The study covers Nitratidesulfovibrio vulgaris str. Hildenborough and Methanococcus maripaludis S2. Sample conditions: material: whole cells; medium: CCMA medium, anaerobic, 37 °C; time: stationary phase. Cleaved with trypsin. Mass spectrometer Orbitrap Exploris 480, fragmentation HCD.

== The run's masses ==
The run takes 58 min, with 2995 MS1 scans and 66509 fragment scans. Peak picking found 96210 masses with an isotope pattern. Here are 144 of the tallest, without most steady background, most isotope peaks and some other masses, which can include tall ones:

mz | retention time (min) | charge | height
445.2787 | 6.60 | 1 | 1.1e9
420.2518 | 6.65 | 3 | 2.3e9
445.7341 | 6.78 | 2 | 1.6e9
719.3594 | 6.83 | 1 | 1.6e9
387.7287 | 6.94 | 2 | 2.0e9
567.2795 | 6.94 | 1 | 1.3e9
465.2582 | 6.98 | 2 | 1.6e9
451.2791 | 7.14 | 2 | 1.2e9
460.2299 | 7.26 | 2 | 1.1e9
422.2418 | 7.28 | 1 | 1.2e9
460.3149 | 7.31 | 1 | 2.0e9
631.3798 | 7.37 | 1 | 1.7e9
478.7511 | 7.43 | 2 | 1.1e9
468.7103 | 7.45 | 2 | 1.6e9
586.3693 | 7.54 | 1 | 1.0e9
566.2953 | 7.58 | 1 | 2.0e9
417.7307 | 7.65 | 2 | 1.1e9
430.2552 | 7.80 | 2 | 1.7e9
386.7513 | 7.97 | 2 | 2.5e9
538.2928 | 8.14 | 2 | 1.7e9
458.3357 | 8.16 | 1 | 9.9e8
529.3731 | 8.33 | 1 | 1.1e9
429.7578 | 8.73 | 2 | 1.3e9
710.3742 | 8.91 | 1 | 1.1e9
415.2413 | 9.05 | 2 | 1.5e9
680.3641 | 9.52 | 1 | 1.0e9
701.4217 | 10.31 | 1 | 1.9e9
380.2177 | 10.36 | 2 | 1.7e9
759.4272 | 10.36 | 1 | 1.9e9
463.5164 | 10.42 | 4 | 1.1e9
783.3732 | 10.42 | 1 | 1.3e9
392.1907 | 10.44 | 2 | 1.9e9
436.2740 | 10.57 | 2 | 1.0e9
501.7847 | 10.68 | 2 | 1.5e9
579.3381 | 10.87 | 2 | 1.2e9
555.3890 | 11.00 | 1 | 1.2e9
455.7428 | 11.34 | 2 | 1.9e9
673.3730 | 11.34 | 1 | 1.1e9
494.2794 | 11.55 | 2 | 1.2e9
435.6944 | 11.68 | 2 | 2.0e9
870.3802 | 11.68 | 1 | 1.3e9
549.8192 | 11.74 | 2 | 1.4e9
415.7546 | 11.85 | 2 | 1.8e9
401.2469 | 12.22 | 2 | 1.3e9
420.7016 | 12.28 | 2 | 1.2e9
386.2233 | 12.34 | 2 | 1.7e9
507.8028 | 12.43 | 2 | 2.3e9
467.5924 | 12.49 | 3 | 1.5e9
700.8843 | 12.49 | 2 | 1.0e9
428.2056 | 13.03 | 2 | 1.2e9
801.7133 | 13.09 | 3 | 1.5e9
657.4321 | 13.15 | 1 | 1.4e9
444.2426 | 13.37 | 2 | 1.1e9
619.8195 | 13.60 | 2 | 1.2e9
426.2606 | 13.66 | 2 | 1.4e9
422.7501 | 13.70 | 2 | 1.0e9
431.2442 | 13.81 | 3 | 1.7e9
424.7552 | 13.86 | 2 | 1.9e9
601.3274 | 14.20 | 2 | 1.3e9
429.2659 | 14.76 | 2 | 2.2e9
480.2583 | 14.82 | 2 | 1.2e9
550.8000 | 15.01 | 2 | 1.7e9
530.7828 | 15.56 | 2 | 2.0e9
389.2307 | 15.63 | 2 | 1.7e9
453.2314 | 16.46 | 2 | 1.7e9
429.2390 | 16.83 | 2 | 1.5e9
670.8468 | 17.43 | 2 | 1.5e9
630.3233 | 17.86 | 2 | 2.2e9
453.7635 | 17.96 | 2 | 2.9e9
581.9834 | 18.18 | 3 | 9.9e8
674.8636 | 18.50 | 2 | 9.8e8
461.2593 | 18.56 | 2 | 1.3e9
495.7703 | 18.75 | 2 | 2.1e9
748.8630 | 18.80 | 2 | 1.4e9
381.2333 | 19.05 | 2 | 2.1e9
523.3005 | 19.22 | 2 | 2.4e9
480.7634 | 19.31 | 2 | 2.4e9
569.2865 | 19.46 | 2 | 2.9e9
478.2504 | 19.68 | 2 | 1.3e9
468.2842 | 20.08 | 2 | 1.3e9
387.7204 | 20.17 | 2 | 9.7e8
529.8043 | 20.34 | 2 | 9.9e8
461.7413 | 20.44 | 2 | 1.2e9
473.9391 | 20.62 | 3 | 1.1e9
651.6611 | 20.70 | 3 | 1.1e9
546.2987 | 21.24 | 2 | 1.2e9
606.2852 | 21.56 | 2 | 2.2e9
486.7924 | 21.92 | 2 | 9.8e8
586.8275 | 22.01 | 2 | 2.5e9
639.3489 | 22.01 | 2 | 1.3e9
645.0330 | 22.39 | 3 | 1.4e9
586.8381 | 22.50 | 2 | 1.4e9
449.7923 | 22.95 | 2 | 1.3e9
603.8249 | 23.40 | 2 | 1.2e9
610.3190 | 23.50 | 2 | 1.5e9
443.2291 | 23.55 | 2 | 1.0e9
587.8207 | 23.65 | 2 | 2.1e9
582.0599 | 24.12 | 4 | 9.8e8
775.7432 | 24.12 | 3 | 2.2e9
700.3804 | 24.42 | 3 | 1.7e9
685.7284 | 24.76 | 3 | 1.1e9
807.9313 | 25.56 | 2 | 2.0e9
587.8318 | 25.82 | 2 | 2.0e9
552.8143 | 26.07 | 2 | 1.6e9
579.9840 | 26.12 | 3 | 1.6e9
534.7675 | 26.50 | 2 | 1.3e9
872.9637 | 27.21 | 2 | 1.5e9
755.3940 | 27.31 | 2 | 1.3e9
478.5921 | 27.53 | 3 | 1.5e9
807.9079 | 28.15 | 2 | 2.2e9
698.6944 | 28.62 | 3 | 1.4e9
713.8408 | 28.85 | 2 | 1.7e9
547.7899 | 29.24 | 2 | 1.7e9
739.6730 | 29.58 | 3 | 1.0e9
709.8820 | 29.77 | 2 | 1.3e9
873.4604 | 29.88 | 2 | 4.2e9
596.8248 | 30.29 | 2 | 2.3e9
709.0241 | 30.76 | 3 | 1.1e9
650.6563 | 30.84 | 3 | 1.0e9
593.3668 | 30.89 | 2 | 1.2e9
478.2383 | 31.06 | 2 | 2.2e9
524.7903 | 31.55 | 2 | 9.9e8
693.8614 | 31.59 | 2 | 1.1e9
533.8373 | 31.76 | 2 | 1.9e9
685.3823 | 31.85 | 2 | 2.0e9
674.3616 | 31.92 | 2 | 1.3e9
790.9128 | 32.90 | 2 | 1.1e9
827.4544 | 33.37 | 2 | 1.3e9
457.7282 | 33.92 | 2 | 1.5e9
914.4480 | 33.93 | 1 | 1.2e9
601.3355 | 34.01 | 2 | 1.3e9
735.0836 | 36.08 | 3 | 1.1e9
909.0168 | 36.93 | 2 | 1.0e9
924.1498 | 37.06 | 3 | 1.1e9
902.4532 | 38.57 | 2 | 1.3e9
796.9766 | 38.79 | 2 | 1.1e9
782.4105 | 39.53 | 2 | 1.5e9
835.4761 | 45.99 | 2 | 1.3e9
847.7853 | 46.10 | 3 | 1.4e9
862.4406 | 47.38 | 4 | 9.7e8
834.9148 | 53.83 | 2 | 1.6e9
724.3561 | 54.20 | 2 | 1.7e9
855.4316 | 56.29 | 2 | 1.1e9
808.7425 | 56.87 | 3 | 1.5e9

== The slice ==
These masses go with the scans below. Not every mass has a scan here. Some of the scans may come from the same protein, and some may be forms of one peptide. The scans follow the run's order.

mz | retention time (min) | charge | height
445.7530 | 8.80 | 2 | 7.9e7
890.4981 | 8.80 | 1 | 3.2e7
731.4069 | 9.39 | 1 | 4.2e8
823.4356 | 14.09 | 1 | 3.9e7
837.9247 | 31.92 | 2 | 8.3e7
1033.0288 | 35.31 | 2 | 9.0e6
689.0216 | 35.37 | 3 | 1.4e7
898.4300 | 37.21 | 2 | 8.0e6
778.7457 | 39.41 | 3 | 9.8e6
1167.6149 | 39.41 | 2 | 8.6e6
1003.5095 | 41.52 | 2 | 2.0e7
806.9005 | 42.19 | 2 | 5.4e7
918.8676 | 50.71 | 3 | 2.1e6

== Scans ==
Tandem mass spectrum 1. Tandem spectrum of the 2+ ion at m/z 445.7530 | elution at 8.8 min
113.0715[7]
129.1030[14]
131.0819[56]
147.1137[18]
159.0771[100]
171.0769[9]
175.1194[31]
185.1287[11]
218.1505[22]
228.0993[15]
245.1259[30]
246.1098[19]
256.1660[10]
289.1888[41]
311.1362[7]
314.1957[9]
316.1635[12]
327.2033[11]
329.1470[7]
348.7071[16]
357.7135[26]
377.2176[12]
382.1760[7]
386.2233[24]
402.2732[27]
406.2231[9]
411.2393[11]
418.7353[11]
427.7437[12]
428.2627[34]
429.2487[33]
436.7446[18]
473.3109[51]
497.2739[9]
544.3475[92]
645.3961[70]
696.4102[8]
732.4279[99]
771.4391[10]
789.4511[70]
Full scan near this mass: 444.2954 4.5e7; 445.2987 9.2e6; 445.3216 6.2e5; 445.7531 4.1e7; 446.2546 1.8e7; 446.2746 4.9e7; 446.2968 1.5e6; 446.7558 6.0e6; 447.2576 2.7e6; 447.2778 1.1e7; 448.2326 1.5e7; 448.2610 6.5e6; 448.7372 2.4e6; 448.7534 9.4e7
Suggested sequence: TGSTAALAAK
Match confidence: 0.99
Other possibilities: none close
Fragment ions:
  147.11 y1
  218.15 y2
  289.19 y3
  402.27 y4
  473.31 y5
  544.35 y6
  645.40 y7
  732.43 y8
  789.45 y9
  159.08 b2
  246.11 b3
  129.10 y1-H2O
  314.20 y7-H2O++
  357.71 y8-H2O++
  771.44 y9-H2O
  386.22 y9-H2O++
  228.10 b3-H2O
  329.15 b4-H2O
  131.08 a2
  436.74 p-H2O++
  185.13 internal AL
  256.17 internal AAL
  327.20 internal AALA

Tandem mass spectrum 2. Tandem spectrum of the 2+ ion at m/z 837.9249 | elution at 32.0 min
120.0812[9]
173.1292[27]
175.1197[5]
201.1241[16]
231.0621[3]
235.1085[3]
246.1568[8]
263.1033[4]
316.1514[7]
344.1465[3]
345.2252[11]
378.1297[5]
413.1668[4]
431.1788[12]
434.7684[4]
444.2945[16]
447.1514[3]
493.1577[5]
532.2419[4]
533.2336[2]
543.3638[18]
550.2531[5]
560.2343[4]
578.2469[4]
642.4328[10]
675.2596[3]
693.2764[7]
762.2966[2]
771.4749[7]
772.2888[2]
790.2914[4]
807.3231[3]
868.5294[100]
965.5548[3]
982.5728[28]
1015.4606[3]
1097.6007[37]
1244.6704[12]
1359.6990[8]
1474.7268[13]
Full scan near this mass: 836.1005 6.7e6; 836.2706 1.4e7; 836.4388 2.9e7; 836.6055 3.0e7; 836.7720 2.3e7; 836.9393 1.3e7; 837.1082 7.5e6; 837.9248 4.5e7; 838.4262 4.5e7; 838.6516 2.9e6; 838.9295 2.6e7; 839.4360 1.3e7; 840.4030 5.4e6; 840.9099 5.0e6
Suggested sequence: SLDDFDNPEVVVVAR
Match confidence: 0.99
Other possibilities: none close
Fragment ions:
  175.12 y1
  246.16 y2
  345.23 y3
  444.29 y4
  543.36 y5
  642.43 y6
  771.47 y7
  868.53 y8
  434.77 y8++
  982.57 y9
  1097.60 y10
  1244.67 y11
  1359.70 y12
  1474.73 y13
  201.12 b2
  316.15 b3
  431.18 b4
  578.25 b5
  693.28 b6
  807.32 b7
  965.55 y9-NH3
  413.17 b4-H2O
  560.23 b5-H2O
  675.26 b6-H2O
  790.29 b7-NH3
  173.13 a2
  550.25 a5
  231.06 internal DD
  235.11 internal DF-CO
  263.10 internal DF
  344.15 internal LDD
  378.13 internal DDF
  493.16 internal DDFD
  120.08 immonium F

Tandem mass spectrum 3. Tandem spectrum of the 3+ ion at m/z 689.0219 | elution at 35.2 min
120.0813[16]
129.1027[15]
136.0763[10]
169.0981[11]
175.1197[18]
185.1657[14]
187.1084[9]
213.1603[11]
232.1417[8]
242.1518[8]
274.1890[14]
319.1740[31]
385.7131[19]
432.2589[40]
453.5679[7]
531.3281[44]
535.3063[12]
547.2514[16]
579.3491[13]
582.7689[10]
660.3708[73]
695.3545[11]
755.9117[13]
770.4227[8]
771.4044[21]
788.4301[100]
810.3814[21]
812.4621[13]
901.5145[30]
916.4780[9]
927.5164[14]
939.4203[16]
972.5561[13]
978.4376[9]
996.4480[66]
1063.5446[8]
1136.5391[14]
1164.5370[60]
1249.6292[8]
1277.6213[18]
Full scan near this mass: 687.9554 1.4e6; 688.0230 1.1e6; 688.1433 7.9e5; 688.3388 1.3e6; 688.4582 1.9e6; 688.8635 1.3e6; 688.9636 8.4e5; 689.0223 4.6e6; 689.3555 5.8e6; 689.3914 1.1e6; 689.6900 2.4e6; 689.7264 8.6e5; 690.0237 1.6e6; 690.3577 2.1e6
Suggested sequence: LRYFDDEGPAIQEVLSGR
Match confidence: 0.99
Other possibilities: none close
Fragment ions:
  175.12 y1
  232.14 y2
  319.17 y3
  432.26 y4
  531.33 y5
  660.37 y6
  788.43 y7
  901.51 y8
  972.56 y9
  535.31 y10++
  695.35 b5
  810.38 b6
  939.42 b7
  996.45 b8
  547.25 b9++
  1164.54 b10
  582.77 b10++
  1277.62 b11
  770.42 y7-H2O
  771.40 y7-NH3
  385.71 y7-H2O++
  978.44 b8-H2O
  1136.54 a10
  1249.63 a11
  169.10 internal PA
  185.17 internal VL-CO
  213.16 internal VL
  242.15 internal IQ
  120.08 immonium F
  136.08 immonium Y

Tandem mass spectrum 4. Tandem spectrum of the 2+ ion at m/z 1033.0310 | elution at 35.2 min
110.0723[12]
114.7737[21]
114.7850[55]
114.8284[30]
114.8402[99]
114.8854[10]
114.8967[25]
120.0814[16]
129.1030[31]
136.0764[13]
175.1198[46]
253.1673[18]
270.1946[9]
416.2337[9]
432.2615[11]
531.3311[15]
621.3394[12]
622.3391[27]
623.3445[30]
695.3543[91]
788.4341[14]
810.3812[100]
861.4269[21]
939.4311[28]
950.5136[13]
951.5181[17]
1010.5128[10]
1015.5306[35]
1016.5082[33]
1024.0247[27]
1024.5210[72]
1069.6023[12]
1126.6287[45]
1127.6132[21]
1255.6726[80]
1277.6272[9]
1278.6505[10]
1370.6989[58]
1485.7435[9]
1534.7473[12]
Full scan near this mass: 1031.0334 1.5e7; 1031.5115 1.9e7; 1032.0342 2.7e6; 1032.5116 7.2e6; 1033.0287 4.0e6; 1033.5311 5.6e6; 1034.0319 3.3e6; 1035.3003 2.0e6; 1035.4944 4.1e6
The same neutral mass as scan 3, at another charge and at about the same time. Shared peaks include that scan's b5, b6, b7, b11, y1, y4, y5 and y7.
Suggested sequence: LRYFDDEGPAIQEVLSGR
Match confidence: 0.99
Other possibilities: none close
Fragment ions:
  175.12 y1
  432.26 y4
  531.33 y5
  788.43 y7
  1069.60 y10
  1126.63 y11
  1255.67 y12
  1370.70 y13
  1485.74 y14
  270.19 b2
  695.35 b5
  810.38 b6
  939.43 b7
  1277.63 b11
  1534.75 b13
  253.17 b2-NH3
  416.23 b3-NH3
  1024.02 p-H2O++
  1024.52 p-NH3++
  120.08 immonium F
  136.08 immonium Y

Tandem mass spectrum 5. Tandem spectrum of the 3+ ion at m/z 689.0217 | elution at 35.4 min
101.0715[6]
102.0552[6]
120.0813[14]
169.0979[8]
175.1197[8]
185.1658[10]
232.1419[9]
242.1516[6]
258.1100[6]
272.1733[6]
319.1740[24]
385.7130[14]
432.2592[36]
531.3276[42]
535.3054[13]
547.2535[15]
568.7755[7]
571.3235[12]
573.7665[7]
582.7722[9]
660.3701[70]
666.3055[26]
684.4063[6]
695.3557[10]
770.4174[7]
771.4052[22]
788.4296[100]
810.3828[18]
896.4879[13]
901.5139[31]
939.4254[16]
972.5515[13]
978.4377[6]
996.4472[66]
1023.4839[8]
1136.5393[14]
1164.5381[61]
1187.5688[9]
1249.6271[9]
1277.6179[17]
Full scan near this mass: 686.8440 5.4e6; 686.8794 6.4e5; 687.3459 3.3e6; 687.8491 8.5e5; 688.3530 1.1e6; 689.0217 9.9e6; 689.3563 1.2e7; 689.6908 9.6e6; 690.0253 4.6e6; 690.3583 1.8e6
The same precursor as scan 3 and at about the same time. Shared peaks include scan 3's y3, y4, y5, y6, y7, y8, y9 and y10++.
Suggested sequence: LRYFDDEGPAIQEVLSGR
Match confidence: 0.99
Other possibilities: none close
Fragment ions:
  175.12 y1
  232.14 y2
  319.17 y3
  432.26 y4
  531.33 y5
  660.37 y6
  788.43 y7
  901.51 y8
  972.55 y9
  535.31 y10++
  695.36 b5
  810.38 b6
  939.43 b7
  996.45 b8
  547.25 b9++
  1164.54 b10
  582.77 b10++
  1277.62 b11
  770.42 y7-H2O
  771.41 y7-NH3
  385.71 y7-H2O++
  978.44 b8-H2O
  573.77 b10-H2O++
  1136.54 a10
  1249.63 a11
  169.10 internal PA
  242.15 internal IQ
  258.11 internal QE
  101.07 immonium Q
  102.06 immonium E
  120.08 immonium F

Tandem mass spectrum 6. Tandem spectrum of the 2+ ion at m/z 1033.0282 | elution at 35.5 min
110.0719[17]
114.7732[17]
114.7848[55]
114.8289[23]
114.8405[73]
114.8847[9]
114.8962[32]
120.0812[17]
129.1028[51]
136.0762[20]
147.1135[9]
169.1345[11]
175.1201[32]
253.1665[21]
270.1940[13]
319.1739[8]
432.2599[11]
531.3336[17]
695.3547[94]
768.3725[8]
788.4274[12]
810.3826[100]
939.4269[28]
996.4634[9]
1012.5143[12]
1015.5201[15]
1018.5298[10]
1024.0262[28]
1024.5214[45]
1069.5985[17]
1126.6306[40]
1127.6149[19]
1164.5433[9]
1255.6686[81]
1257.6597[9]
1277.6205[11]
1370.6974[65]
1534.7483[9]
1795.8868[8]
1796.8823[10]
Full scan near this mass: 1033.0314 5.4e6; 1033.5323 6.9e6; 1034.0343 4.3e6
Same neutral mass as scan 5, at another charge and at about the same time. The peaks in common include scan 5's b7, b10, b11, y1, y3, y4, y5 and y7.
Suggested sequence: LRYFDDEGPAIQEVLSGR
Match confidence: 0.99
Other possibilities: none close
Fragment ions:
  175.12 y1
  319.17 y3
  432.26 y4
  531.33 y5
  788.43 y7
  1069.60 y10
  1126.63 y11
  1255.67 y12
  1370.70 y13
  270.19 b2
  695.35 b5
  810.38 b6
  939.43 b7
  1164.54 b10
  1277.62 b11
  253.17 b2-NH3
  1024.03 p-H2O++
  1024.52 p-NH3++
  120.08 immonium F
  136.08 immonium Y

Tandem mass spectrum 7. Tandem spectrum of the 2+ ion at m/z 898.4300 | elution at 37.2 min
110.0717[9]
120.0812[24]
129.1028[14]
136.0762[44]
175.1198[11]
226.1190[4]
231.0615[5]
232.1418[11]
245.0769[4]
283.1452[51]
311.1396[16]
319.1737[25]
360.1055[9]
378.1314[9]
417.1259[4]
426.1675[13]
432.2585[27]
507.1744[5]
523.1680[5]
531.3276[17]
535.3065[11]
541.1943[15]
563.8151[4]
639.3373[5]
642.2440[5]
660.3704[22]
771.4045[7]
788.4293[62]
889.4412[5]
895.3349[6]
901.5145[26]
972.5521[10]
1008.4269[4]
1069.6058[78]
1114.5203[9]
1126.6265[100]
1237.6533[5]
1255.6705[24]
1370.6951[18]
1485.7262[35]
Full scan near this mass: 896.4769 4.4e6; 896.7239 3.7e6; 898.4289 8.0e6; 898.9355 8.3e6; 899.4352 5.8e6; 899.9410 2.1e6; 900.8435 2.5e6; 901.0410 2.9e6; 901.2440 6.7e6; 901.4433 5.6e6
Relative to scan 6, the neutral mass is about 269.20 Da lighter. Recurring here: scan 6's y3, y4, y5, y7, y10, y11, y12 and y13. Shifted by that mass: scan 6's b5 to 426.17 (b3 here), b6 to 541.19 (b4 here), b11 to 1008.43 (b9 here).
Suggested sequence: YFDDEGPAIQEVLSGR
Match confidence: 0.99
Other possibilities: none close
Fragment ions:
  175.12 y1
  232.14 y2
  319.17 y3
  432.26 y4
  531.33 y5
  660.37 y6
  788.43 y7
  901.51 y8
  972.55 y9
  1069.61 y10
  535.31 y10++
  1126.63 y11
  563.82 y11++
  1255.67 y12
  1370.70 y13
  1485.73 y14
  311.14 b2
  426.17 b3
  541.19 b4
  1008.43 b9
  771.40 y7-NH3
  1237.65 y12-H2O
  283.15 a2
  226.12 internal GPA
  231.06 internal DD
  245.08 internal DE
  360.11 internal DDE
  378.13 internal FDD
  417.13 internal DDEG
  507.17 internal FDDE
  120.08 immonium F
  136.08 immonium Y

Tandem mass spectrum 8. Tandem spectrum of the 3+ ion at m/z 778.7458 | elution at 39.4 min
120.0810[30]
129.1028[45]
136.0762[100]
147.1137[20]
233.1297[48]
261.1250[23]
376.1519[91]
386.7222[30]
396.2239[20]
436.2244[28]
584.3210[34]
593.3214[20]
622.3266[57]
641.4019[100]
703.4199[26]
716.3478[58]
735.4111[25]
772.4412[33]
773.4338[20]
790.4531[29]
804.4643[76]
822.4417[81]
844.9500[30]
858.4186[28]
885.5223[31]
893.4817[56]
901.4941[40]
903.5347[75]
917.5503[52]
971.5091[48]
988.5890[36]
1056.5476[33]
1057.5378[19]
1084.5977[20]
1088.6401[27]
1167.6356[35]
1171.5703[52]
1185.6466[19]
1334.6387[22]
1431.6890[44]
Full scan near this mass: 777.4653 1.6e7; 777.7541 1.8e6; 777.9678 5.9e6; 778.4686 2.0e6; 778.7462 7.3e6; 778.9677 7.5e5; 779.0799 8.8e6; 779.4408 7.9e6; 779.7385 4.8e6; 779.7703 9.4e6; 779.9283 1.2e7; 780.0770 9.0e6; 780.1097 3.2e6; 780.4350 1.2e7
Suggested sequence: SLKVNFTIPYDYASISVMASK
Match confidence: 0.99
Other possibilities: none close
Fragment ions:
  147.11 y1
  436.22 y4
  622.33 y6
  735.41 y7
  822.44 y8
  893.48 y9
  1056.55 y10
  1171.57 y11
  1334.64 y12
  1431.69 y13
  716.35 y13++
  790.45 b7
  903.53 b8
  129.10 y1-H2O
  772.44 b7-H2O
  386.72 b7-H2O++
  885.52 b8-H2O
  233.13 internal PY-CO
  261.13 internal PY
  376.15 internal PYD
  120.08 immonium F
  136.08 immonium Y

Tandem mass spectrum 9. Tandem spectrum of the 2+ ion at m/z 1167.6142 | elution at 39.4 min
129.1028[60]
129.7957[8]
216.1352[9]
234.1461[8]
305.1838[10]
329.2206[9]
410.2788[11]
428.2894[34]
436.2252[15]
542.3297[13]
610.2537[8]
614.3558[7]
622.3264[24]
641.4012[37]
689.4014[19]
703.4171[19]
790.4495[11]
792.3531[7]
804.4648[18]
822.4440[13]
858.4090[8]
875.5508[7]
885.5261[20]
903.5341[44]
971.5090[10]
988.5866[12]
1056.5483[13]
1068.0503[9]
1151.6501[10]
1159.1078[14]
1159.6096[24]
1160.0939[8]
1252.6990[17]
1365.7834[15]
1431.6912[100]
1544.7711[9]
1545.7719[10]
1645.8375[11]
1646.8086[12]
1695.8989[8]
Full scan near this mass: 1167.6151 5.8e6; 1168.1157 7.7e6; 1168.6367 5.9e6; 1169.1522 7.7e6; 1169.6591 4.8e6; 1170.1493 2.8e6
Same neutral mass as scan 8, at another charge and at about the same time. Shared peaks include that scan's b7, b8, y4, y6, y8, y10 and y13.
Suggested sequence: SLKVNFTIPYDYASISVMASK
Match confidence: 0.99
Other possibilities: none close
Fragment ions:
  234.15 y2
  305.18 y3
  436.23 y4
  622.33 y6
  822.44 y8
  1056.55 y10
  1431.69 y13
  1544.77 y14
  1645.84 y15
  329.22 b3
  428.29 b4
  542.33 b5
  689.40 b6
  790.45 b7
  903.53 b8
  129.10 y1-H2O
  216.14 y2-H2O
  410.28 b4-H2O
  885.53 b8-H2O
  1159.11 p-NH3++
  610.25 internal PYDYA
  1159.61 p-NH3++ isotope
  1545.77 y14 isotope

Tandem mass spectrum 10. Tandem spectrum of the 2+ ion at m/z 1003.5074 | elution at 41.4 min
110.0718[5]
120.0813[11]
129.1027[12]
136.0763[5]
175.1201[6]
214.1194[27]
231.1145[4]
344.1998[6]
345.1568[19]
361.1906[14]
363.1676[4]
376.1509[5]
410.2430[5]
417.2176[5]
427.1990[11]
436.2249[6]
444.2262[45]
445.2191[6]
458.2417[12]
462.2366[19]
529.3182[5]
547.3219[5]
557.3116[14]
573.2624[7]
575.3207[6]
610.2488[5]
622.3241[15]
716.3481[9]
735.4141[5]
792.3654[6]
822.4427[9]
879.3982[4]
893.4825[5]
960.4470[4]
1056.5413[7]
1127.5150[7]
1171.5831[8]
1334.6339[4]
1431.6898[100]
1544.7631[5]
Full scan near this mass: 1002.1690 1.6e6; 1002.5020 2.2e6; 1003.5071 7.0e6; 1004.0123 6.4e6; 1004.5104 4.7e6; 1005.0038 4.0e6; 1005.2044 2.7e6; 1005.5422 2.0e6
Compared with scan 9, the neutral mass is about 328.21 Da lighter. The peaks in common include scan 9's y4, y6, y8, y10, y13 and y14. Moved by the same mass: scan 9's b5 to 214.12 (b2 here), b6 to 361.19 (b3 here), b7 to 462.24 (b4 here), b8 to 575.32 (b5 here).
Suggested sequence: VNFTIPYDYASISVMASK
Match confidence: 0.99
Other possibilities: none close
Fragment ions:
  436.22 y4
  622.32 y6
  735.41 y7
  822.44 y8
  893.48 y9
  1056.54 y10
  1334.63 y12
  1431.69 y13
  716.35 y13++
  1544.76 y14
  214.12 b2
  361.19 b3
  462.24 b4
  575.32 b5
  129.10 y1-H2O
  444.23 b4-H2O
  557.31 b5-H2O
  345.16 internal NFT-H2O
  363.17 internal NFT
  376.15 internal PYD
  120.08 immonium F
  136.08 immonium Y

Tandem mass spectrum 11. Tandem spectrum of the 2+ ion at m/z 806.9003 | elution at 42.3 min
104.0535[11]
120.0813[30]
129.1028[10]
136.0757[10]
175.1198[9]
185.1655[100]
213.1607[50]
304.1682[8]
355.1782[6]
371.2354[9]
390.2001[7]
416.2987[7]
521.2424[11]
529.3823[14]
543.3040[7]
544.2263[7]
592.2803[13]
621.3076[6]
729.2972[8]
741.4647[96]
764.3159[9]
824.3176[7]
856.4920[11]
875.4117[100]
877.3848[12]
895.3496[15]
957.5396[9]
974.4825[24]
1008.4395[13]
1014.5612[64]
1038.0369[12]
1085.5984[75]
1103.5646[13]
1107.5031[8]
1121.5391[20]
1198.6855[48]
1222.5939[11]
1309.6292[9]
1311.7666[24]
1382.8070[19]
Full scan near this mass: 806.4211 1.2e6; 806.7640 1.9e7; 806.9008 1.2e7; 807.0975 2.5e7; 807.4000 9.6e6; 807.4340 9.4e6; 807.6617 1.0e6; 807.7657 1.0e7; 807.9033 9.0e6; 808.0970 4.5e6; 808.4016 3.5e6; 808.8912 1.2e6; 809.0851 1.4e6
Suggested sequence: VGFSTFVPWAMQDK
Match confidence: 0.99
Other possibilities: none close
Fragment ions:
  390.20 y3
  521.24 y4
  592.28 y5
  875.41 y7
  974.48 y8
  1121.54 y9
  1222.59 y10
  1309.63 y11
  304.17 b3
  621.31 b6-H2O
  129.10 a2
  355.18 internal PWA
  104.05 immonium M
  120.08 immonium F
Further peaks fit a co-eluting peptide: VIMGYDDELALLAGTDPDILKR [z=3] - y1 175.12, b2 213.16, y3 416.30, y4 529.38, y6 741.46, y7 856.49, y8 957.54, y9 1014.56, y10 1085.60, b10 1107.50, y11 1198.69, y12 1311.77, y13 1382.81

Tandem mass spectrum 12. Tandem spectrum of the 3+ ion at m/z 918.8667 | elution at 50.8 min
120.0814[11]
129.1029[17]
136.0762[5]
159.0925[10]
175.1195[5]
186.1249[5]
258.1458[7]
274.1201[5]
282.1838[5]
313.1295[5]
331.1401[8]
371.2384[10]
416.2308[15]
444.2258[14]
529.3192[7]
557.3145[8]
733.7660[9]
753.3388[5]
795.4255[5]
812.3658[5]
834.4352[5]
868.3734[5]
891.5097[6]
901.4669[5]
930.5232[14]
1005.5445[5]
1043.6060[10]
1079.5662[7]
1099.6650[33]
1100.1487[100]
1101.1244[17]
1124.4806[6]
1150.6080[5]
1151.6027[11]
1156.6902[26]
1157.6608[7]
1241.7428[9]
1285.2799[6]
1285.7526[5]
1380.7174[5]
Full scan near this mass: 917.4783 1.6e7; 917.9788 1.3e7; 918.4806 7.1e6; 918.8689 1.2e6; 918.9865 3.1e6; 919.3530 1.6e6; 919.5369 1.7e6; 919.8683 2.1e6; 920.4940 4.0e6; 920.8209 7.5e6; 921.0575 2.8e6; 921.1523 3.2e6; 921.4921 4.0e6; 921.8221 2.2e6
Suggested sequence: WSGIIPALLTGKFDVIIGGMSVKPVR
Match confidence: 0.90
Other possibilities: none close
Fragment ions:
  175.12 y1
  371.24 y3
  186.12 y3++
  930.52 y9
  1043.61 y10
  1156.69 y11
  274.12 b2
  331.14 b3
  444.23 b4
  557.31 b5
  313.13 b3-H2O
  416.23 a4
  529.32 a5
  258.15 internal SGI
  282.18 internal IPA
  120.08 immonium F
  159.09 immonium W

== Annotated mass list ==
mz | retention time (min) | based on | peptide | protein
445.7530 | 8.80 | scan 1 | TGSTAALAAK | Amino acid ABC transporter, periplasmic amino acid-binding protein (Q72EA3)
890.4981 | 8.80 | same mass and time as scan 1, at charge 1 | TGSTAALAAK | Amino acid ABC transporter, periplasmic amino acid-binding protein (Q72EA3)
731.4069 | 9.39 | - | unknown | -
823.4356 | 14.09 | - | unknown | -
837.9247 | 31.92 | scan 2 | SLDDFDNPEVVVVAR | Amino acid ABC transporter, periplasmic amino acid-binding protein (Q72EA3)
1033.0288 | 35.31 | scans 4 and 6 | LRYFDDEGPAIQEVLSGR | Amino acid ABC transporter, periplasmic amino acid-binding protein (Q72EA3)
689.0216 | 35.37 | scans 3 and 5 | LRYFDDEGPAIQEVLSGR | Amino acid ABC transporter, periplasmic amino acid-binding protein (Q72EA3)
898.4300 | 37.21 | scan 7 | YFDDEGPAIQEVLSGR | Amino acid ABC transporter, periplasmic amino acid-binding protein (Q72EA3)
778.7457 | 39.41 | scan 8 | SLKVNFTIPYDYASISVMASK | Amino acid ABC transporter, periplasmic amino acid-binding protein (Q72EA3)
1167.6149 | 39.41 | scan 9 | SLKVNFTIPYDYASISVMASK | Amino acid ABC transporter, periplasmic amino acid-binding protein (Q72EA3)
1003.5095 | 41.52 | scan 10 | VNFTIPYDYASISVMASK | Amino acid ABC transporter, periplasmic amino acid-binding protein (Q72EA3)
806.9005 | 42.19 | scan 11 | VGFSTFVPWAMQDK | Amino acid ABC transporter, periplasmic amino acid-binding protein (Q72EA3)
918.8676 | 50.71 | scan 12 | WSGIIPALLTGKFDVIIGGMSVKPVR | Amino acid ABC transporter, periplasmic amino acid-binding protein (Q72EA3)

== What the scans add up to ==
- Scans 1, 2, 3, 4, 5, 6, 7, 8, 9, 10, 11 and 12: 8 peptides of Amino acid ABC transporter, periplasmic amino acid-binding protein (DVU_0675, Q72EA3, Nitratidesulfovibrio vulgaris). These scans cover residues 46-59, 89-135, 143-167 and 175-192 of its 273 residues.